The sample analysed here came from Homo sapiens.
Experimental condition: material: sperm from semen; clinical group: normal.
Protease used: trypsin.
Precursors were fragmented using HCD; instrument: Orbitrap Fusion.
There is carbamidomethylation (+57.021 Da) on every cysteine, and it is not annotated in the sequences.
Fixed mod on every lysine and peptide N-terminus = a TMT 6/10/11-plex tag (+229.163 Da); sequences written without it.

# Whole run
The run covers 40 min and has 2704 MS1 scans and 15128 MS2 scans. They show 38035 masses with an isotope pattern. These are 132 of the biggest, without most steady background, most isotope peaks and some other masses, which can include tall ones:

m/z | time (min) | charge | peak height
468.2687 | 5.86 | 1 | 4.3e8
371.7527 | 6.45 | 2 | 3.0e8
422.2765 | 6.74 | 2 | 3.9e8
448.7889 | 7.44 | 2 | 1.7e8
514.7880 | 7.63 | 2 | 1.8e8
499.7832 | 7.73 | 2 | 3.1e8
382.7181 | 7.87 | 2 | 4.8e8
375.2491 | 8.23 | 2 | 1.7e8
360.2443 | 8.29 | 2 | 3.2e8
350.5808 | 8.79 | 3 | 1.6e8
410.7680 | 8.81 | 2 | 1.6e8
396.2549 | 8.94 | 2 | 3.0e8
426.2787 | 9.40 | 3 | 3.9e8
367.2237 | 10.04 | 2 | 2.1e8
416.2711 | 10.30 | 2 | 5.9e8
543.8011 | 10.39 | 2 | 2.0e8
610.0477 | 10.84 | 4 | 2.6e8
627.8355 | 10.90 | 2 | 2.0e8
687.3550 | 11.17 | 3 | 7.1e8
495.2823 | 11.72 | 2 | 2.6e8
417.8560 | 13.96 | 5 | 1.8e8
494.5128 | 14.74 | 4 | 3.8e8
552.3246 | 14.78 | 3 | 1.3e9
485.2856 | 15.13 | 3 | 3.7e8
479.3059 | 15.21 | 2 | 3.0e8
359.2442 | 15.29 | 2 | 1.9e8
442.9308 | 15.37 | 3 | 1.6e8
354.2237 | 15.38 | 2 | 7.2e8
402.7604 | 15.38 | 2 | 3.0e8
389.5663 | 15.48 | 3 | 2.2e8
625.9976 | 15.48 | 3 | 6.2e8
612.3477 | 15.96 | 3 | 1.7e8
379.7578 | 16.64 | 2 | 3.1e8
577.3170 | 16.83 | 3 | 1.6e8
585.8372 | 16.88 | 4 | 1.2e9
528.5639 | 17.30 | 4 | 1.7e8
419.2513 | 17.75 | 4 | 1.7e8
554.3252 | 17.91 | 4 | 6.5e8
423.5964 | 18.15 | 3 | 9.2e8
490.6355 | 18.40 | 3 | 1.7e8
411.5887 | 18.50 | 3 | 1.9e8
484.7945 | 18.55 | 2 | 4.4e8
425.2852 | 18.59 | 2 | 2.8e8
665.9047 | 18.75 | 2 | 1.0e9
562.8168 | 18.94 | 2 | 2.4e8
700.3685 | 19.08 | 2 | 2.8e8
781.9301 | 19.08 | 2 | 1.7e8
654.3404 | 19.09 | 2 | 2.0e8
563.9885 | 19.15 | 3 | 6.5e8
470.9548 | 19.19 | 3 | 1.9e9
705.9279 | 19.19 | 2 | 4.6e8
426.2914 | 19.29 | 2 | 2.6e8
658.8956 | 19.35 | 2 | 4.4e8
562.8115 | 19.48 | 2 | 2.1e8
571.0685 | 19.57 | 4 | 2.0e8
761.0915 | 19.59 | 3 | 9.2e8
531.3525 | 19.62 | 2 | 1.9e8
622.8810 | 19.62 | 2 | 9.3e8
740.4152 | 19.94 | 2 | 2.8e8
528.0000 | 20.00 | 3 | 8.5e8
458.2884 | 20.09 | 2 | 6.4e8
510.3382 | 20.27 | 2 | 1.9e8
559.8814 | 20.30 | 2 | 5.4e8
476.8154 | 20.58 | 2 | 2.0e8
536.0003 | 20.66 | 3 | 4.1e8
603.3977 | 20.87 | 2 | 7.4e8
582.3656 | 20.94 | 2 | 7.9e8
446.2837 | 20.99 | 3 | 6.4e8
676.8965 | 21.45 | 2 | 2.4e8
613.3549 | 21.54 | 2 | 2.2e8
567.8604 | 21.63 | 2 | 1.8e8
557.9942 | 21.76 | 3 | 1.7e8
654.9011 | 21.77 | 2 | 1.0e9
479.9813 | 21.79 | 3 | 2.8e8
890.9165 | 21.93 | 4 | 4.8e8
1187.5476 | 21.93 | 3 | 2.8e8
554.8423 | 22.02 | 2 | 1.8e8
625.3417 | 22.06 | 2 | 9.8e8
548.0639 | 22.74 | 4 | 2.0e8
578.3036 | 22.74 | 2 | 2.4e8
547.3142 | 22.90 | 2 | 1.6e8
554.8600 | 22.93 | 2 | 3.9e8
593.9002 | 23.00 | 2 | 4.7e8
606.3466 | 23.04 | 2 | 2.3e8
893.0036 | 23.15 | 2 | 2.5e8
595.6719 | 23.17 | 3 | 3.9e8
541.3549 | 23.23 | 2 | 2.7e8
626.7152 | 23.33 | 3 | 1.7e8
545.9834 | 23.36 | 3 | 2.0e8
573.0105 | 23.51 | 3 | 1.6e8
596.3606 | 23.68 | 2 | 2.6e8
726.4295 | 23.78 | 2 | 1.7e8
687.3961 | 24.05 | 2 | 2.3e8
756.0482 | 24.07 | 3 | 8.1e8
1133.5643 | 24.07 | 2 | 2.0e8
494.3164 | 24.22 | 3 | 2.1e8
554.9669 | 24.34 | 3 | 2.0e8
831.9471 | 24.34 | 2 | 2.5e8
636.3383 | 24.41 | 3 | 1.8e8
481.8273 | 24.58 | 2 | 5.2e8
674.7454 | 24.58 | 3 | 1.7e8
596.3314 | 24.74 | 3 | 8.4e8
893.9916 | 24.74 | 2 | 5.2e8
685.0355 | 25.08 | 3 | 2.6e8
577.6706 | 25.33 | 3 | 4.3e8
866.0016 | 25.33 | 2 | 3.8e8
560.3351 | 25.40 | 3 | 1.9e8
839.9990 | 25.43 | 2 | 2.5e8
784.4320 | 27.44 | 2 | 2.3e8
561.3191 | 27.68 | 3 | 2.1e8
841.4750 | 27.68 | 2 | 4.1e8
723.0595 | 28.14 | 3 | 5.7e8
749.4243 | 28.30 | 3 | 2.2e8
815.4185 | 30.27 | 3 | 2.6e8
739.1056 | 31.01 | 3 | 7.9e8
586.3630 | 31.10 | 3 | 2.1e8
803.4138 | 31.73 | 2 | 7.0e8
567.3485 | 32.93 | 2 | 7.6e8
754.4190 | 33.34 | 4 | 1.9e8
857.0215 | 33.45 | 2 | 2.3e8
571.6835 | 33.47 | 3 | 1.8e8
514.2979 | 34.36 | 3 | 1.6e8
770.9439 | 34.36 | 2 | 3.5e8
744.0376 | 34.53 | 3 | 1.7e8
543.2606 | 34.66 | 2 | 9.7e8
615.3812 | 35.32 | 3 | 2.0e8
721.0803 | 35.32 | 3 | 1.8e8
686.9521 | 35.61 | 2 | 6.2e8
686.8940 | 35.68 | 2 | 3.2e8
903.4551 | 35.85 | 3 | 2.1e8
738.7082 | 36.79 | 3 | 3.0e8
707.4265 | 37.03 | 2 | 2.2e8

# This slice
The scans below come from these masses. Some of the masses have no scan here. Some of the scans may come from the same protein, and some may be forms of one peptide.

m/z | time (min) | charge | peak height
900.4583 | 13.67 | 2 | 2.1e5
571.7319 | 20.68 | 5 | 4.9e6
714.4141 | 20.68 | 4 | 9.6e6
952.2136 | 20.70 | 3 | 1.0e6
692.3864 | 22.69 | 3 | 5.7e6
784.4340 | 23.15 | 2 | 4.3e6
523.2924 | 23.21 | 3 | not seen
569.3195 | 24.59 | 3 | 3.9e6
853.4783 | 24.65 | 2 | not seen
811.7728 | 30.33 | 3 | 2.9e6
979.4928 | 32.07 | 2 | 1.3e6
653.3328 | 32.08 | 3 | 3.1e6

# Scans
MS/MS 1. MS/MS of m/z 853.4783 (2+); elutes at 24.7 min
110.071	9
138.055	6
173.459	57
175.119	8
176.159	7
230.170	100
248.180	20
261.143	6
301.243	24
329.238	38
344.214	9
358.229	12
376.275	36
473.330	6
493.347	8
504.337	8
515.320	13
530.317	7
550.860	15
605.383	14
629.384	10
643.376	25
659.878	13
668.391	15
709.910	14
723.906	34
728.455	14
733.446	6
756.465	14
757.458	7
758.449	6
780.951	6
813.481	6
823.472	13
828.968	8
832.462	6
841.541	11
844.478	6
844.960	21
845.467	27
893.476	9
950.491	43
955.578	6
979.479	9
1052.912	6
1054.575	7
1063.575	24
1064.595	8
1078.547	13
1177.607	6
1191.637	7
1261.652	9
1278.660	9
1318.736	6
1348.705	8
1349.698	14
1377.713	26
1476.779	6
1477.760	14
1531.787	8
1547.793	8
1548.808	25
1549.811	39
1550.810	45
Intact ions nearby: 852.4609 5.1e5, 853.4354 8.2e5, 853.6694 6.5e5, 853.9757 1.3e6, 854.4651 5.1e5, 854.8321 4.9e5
Fragment ions: 230.17 intact tag; 301.24 a1; 329.24 b1; 376.28 y1; 504.34 y2; 515.32 b2; 605.38 y3; 643.38 b3; 733.45 y4; 756.47 b4; 813.48 b5; 844.48 prec-H2O++; 844.96 prec-NH3++; 845.47 prec-NH3++ iso1; 893.48 y5; 950.49 y6; 1063.58 y7; 1191.64 y8; 1377.71 y9
Best candidate: VWQIGCQTQK [0.99]
From: Cilia- and flagella-associated protein 52 (CFAP52, Q8N1V2)

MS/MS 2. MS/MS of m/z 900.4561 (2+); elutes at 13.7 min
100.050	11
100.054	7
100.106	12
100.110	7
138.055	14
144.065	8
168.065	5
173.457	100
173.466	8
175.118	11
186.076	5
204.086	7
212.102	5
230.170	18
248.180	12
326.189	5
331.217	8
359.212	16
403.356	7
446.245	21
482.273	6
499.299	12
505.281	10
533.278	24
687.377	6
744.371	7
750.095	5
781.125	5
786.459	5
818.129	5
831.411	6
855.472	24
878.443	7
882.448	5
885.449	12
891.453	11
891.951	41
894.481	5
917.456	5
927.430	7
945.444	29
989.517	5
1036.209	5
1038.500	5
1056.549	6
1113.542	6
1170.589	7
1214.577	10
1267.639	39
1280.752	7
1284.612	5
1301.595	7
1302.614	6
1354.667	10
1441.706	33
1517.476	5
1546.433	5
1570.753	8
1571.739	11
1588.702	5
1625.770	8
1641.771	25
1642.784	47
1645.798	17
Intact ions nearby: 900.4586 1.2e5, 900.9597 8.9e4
Fragment ions: 175.12 y1; 212.10 int PN; 230.17 intact tag; 331.22 a1; 359.21 b1; 446.25 b2; 482.27 y5-NH3; 499.30 y5; 505.28 a3; 533.28 b3; 687.38 y7; 744.37 b5; 831.41 b6; 855.47 y9; 891.45 prec-H2O++; 891.95 prec-NH3++; 917.46 a7; 927.43 b7-H2O; 945.44 b7; 1056.55 y11; 1113.54 b9; 1170.59 y12; 1214.58 b10; 1267.64 y13; 1284.61 b11-NH3; 1301.60 b11; 1354.67 y14; 1441.71 y15; 1625.77 b15
Best candidate: ESSPNSNPATSPGGIR [0.99]
From: 5'-AMP-activated protein kinase subunit gamma-2 (PRKAG2, Q9UGJ0)

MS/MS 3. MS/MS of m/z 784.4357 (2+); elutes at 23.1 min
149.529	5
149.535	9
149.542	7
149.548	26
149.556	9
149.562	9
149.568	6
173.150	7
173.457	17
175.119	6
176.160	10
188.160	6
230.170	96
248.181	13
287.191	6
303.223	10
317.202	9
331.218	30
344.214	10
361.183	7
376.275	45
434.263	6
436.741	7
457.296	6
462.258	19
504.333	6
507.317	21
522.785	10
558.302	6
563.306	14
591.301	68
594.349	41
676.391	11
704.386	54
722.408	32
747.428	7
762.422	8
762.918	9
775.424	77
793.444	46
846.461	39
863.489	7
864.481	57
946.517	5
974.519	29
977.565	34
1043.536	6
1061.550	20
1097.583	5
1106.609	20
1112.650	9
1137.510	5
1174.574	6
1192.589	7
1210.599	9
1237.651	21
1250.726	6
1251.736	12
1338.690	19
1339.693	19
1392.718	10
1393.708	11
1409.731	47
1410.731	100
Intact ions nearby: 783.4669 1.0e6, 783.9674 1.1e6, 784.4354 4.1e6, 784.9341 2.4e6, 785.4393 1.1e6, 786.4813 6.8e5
Fragment ions: 230.17 intact tag; 303.22 a1; 331.22 b1; 376.28 y1; 434.26 a2; 462.26 b2; 507.32 y2; 563.31 a3; 591.30 b3; 594.35 y3; 676.39 a4; 704.39 b4; 722.41 y4; 747.43 a5; 775.42 b5; 793.44 y5; 846.46 b6; 864.48 y6; 946.52 a7; 974.52 b7; 977.57 y7; 1043.54 b8-H2O; 1061.55 b8; 1106.61 y8; 1174.57 b9-H2O; 1192.59 b9; 1237.65 y9
Best candidate: TMELAAQSMK [0.99]
From: Charged multivesicular body protein 4a (CHMP4A, Q9BY43)

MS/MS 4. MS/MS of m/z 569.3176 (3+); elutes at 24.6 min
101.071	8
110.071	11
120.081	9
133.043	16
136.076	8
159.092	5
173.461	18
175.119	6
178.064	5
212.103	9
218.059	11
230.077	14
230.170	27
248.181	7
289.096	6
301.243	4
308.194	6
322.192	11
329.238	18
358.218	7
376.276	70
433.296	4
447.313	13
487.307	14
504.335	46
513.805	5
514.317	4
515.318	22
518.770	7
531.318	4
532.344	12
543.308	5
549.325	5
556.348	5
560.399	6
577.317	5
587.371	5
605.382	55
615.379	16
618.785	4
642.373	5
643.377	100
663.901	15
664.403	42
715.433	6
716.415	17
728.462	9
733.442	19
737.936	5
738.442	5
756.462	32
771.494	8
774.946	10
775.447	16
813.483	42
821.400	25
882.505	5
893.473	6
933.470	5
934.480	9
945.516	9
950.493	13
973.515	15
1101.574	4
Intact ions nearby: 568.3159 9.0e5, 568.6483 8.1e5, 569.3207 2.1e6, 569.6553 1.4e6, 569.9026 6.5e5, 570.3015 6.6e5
The same neutral mass as scan 1, at another charge and at about the same time. Shared peaks include that scan's b4, b5, y1, y2, y3, y4, y5 and y6.
Fragment ions: 101.07 Imm-Q; 133.04 Imm-C(cam); 159.09 Imm-W; 218.06 int GC; 230.17 intact tag; 289.10 int CQ; 301.24 a1; 329.24 b1; 358.22 y4-H2O++; 376.28 y1; 487.31 y2-NH3; 504.34 y2; 515.32 b2; 587.37 y3-H2O; 605.38 y3; 615.38 a3; 643.38 b3; 715.43 y4-H2O; 716.42 y4-NH3; 728.46 a4; 733.44 y4; 756.46 b4; 813.48 b5; 893.47 y5; 933.47 y6-NH3; 945.52 a6; 950.49 y6; 973.52 b6; 1101.57 b7
Best candidate: VWQIGCQTQK [0.90]
From: Cilia- and flagella-associated protein 52 (CFAP52, Q8N1V2)

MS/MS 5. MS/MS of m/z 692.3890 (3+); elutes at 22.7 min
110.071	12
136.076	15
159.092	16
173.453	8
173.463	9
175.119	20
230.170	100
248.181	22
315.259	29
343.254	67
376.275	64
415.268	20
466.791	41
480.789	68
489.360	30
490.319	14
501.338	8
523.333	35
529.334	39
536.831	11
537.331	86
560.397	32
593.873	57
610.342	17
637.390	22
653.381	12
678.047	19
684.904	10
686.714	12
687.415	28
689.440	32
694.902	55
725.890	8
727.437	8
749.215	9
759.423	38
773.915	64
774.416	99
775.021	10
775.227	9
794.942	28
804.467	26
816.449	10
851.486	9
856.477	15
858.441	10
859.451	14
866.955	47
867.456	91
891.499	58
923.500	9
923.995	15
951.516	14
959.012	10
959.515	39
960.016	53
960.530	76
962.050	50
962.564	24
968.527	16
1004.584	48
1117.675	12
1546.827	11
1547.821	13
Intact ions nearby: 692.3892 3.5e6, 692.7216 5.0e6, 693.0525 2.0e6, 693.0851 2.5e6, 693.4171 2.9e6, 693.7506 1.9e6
Fragment ions: 159.09 Imm-W; 175.12 y1; 230.17 intact tag; 315.26 a1; 343.25 b1; 501.34 a2; 529.33 b2; 610.34 y8++; 686.71 prec-NH3+++; 727.44 b4; 773.92 y11++; 774.42 y11++ iso1; 856.48 b5; 858.44 y12-NH3++; 866.96 y12++; 867.46 y12++ iso1; 1546.83 y11; 1547.82 y11 iso1
Best candidate: IWPTECQTGQLKR [0.90]
From: Cilia- and flagella-associated protein 52 (CFAP52, Q8N1V2)

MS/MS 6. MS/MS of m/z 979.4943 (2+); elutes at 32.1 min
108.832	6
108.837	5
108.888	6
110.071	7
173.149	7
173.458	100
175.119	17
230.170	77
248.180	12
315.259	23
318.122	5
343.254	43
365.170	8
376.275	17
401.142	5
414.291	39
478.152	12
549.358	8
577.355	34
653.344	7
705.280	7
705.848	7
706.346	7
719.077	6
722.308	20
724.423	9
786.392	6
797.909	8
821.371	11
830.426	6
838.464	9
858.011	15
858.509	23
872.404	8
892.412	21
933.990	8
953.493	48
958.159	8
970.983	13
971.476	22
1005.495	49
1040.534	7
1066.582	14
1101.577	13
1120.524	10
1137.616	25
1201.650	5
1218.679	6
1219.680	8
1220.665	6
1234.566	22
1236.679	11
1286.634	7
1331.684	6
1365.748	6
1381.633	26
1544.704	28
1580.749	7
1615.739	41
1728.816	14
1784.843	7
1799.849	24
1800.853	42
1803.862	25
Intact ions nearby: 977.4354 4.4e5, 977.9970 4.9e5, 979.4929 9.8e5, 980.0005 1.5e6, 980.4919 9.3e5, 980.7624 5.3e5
Fragment ions: 175.12 y1; 230.17 intact tag; 315.26 a1; 318.12 y2-NH3; 343.25 b1; 414.29 b2; 478.15 y3-NH3; 549.36 a3; 577.36 b3; 705.28 y6-NH3; 722.31 y6; 724.42 b4; 821.37 y7; 838.46 b5; 892.41 y8; 953.49 b6; 970.98 prec-NH3++; 1005.50 y9; 1066.58 b7; 1120.52 y10; 1137.62 b8; 1218.68 b9-H2O; 1219.68 b9-H2O iso1; 1234.57 y11; 1236.68 b9; 1381.63 y12; 1544.70 y13; 1615.74 y14
Best candidate: LAYFNDIAVGAVCCR [0.99]
From: N-alpha-acetyltransferase 50 (NAA50, Q9GZZ1)

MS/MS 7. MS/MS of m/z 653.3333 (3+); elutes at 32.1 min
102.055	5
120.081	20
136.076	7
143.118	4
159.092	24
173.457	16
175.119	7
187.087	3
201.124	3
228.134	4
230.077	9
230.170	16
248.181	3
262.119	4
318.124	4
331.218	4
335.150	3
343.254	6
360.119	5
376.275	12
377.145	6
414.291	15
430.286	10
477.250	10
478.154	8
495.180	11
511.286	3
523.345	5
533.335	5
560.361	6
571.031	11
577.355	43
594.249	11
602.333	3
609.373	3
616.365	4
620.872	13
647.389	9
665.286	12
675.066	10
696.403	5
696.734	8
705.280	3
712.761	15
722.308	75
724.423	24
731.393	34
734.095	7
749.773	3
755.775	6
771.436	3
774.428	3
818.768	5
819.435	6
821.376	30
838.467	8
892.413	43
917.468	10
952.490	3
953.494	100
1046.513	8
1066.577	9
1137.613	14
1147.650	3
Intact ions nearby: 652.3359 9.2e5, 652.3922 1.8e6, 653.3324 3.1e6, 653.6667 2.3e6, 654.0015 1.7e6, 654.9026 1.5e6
Same neutral mass as scan 6, at another charge and at about the same time. The peaks in common include that scan's b5, b6, b7, b8, y1, y6, y7 and y8.
Fragment ions: 120.08 Imm-F; 136.08 Imm-Y; 175.12 y1; 228.13 int AVG; 230.08 int ND; 230.17 intact tag; 262.12 int FN; 318.12 y2-NH3; 335.15 y2; 343.25 b1; 377.15 int FND; 414.29 b2; 478.15 y3-NH3; 495.18 y3; 577.36 b3; 594.25 y4; 665.29 y5; 705.28 y6-NH3; 722.31 y6; 724.42 b4; 821.38 y7; 838.47 b5; 892.41 y8; 953.49 b6; 1066.58 b7; 1137.61 b8
Best candidate: LAYFNDIAVGAVCCR [0.99]
From: N-alpha-acetyltransferase 50 (NAA50, Q9GZZ1)

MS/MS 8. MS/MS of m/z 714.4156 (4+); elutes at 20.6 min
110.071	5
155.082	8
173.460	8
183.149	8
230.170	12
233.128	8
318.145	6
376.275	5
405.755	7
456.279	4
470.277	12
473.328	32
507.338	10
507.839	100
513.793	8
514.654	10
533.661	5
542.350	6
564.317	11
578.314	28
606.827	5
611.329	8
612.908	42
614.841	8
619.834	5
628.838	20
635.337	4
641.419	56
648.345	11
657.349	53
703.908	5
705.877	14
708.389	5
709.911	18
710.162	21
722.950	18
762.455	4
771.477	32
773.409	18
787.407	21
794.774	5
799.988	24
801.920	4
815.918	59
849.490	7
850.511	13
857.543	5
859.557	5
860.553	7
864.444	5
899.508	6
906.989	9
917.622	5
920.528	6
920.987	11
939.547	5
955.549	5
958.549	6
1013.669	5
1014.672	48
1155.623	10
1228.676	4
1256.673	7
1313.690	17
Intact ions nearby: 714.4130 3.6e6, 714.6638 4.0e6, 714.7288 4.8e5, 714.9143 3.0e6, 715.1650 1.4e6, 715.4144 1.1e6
Fragment ions: 155.08 int GP; 230.17 intact tag; 318.15 int GPY; 376.28 y1; 405.76 b5++; 470.28 b6++; 473.33 y2; 507.84 y5++; 513.79 b7++; 514.65 y10+++; 533.66 y11+++; 542.35 int PSK; 578.31 b8++; 612.91 y7++; 619.83 b9-H2O++; 628.84 b9++; 641.42 y8++; 648.35 b10-H2O++; 657.35 b10++; 705.88 b11++; 709.91 prec-H2O++++; 710.16 prec-NH3++++; 722.95 y9++; 771.48 y10++; 787.41 b12++; 794.77 b18+++; 799.99 y11++; 815.92 b13++; 850.51 y12++; 864.44 b14++; 917.62 y4; 920.99 b15++; 939.55 b6; 958.55 y14++; 1014.67 y5; 1155.62 b8; 1228.68 a9; 1256.67 b9; 1313.69 b10
Best candidate: RVPVEESETGPYGPIPSKPK [0.99]
From: Isoform 7 of Septin-4 (SEPTIN4, O43236-7) (or a close relative)

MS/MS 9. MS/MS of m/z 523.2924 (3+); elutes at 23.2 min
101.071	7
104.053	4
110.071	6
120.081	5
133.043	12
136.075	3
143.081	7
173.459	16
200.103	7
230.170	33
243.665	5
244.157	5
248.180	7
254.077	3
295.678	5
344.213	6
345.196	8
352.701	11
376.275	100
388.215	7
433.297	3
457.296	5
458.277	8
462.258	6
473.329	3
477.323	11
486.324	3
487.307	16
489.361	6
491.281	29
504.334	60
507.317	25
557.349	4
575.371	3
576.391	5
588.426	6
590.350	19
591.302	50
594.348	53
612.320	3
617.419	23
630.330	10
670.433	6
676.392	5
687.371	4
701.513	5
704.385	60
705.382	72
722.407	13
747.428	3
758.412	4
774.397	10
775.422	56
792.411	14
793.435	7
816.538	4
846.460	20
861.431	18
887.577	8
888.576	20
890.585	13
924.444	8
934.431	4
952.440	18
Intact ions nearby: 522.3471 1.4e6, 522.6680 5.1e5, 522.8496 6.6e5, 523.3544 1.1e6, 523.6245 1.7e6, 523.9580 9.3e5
The same neutral mass as scan 3, at another charge and at about the same time. The peaks in common include scan 3's b3, b4, b5, b6, y1, y2, y3 and y4.
Fragment ions: 101.07 Imm-Q; 104.05 Imm-M; 143.08 int AA; 200.10 int AQ; 230.17 intact tag; 352.70 y4-H2O++; 376.28 y1; 462.26 b2; 507.32 y2; 591.30 b3; 594.35 y3; 676.39 a4; 704.39 b4; 705.38 y4-NH3; 722.41 y4; 747.43 a5; 775.42 b5; 846.46 b6
Best candidate: TMELAAQSMK [0.99]
From: Charged multivesicular body protein 4a (CHMP4A, Q9BY43)

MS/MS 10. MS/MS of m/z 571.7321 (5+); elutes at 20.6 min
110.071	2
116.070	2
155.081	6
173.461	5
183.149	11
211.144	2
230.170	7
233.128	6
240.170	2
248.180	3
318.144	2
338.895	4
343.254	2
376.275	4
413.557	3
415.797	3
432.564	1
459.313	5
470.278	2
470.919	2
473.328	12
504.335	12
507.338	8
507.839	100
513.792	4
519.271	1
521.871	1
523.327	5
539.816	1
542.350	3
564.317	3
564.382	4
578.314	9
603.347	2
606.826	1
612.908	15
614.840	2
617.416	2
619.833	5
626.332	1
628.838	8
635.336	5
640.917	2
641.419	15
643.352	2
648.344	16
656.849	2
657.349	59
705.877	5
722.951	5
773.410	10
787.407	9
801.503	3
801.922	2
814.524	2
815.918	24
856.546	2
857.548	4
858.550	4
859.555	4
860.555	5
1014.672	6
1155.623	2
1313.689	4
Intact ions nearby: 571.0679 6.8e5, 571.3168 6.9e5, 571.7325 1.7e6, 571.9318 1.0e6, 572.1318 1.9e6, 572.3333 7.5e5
The same neutral mass as scan 8, at another charge and at about the same time. Shared peaks include that scan's b13++, y1, y2, y5, y5++, y7++, y8++ and y9++.
Fragment ions: 155.08 int GP; 183.15 int PI-CO; 211.14 int PI; 230.17 intact tag; 318.14 int GPY; 338.90 y5+++; 376.28 y1; 415.80 y3++; 459.31 y4++; 470.28 b6++; 473.33 y2; 507.84 y5++; 513.79 b7++; 542.35 int PSK; 564.38 y6++; 578.31 b8++; 612.91 y7++; 619.83 b9-H2O++; 628.84 b9++; 641.42 y8++; 648.34 b10-H2O++; 657.35 b10++; 705.88 b11++; 722.95 y9++; 787.41 b12++; 815.92 b13++; 1014.67 y5; 1155.62 b8; 1313.69 b10
Best candidate: RVPVEESETGPYGPIPSKPK [0.99]
From: Isoform 7 of Septin-4 (SEPTIN4, O43236-7) (or a close relative)

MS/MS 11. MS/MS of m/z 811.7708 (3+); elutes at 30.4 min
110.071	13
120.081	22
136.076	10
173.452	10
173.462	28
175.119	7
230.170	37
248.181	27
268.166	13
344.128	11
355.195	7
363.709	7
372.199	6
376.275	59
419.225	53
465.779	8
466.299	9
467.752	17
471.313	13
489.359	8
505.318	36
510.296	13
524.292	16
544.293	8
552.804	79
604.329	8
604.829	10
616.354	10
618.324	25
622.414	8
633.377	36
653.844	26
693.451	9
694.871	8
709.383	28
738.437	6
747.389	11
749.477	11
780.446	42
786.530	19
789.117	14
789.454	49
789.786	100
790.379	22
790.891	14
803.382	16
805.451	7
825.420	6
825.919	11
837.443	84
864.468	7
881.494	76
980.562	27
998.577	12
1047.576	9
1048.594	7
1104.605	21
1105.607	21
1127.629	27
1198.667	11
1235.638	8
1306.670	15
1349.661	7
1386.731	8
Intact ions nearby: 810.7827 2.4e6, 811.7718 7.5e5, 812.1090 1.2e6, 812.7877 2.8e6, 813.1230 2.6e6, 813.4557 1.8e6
Fragment ions: 110.07 Imm-H; 120.08 Imm-F; 230.17 intact tag; 268.17 int PLG; 355.20 b4++; 376.28 y1; 419.23 b5++; 466.30 b2; 467.75 b6++; 505.32 y2; 524.29 b7++; 544.29 b8-NH3++; 552.80 b8++; 616.35 y3-NH3; 618.32 b9++; 633.38 y3; 653.84 b10++; 709.38 b4; 780.45 y4; 837.44 b5; 864.47 y5-NH3; 881.49 y5; 980.56 y6; 1047.58 b7; 1104.61 b8; 1105.61 b8 iso1; 1127.63 y7; 1198.67 y8; 1235.64 b9; 1306.67 b10; 1386.73 y10
Best candidate: HVQDQPLGMAFVTFQEK [0.99]
From: Mechanosensitive cation channel TMEM63A (TMEM63A, O94886)

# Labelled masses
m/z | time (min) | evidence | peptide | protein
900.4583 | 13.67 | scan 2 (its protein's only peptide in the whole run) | ESSPNSNPATSPGGIR | PRKAG2 (rests on one peptide)
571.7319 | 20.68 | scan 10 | RVPVEESETGPYGPIPSKPK | SEPTIN4 (or a close relative)
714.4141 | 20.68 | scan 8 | RVPVEESETGPYGPIPSKPK | SEPTIN4 (or a close relative)
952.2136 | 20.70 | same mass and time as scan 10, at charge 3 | RVPVEESETGPYGPIPSKPK | SEPTIN4 (or a close relative)
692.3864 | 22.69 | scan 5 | IWPTECQTGQLKR | CFAP52
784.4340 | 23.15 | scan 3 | TMELAAQSMK | CHMP4A
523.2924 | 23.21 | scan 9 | TMELAAQSMK | CHMP4A
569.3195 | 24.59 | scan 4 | VWQIGCQTQK | CFAP52
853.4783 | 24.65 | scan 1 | VWQIGCQTQK | CFAP52
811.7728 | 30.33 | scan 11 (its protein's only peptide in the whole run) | HVQDQPLGMAFVTFQEK | TMEM63A (rests on one peptide)
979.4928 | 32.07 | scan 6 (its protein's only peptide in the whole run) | LAYFNDIAVGAVCCR | NAA50 (rests on one peptide)
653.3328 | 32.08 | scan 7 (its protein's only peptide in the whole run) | LAYFNDIAVGAVCCR | NAA50 (rests on one peptide)

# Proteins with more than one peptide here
- Scans 1, 4 and 5: 2 peptides of Cilia- and flagella-associated protein 52 (CFAP52, Q8N1V2). These scans cover residues 194-206 and 443-452 of its 620 residues.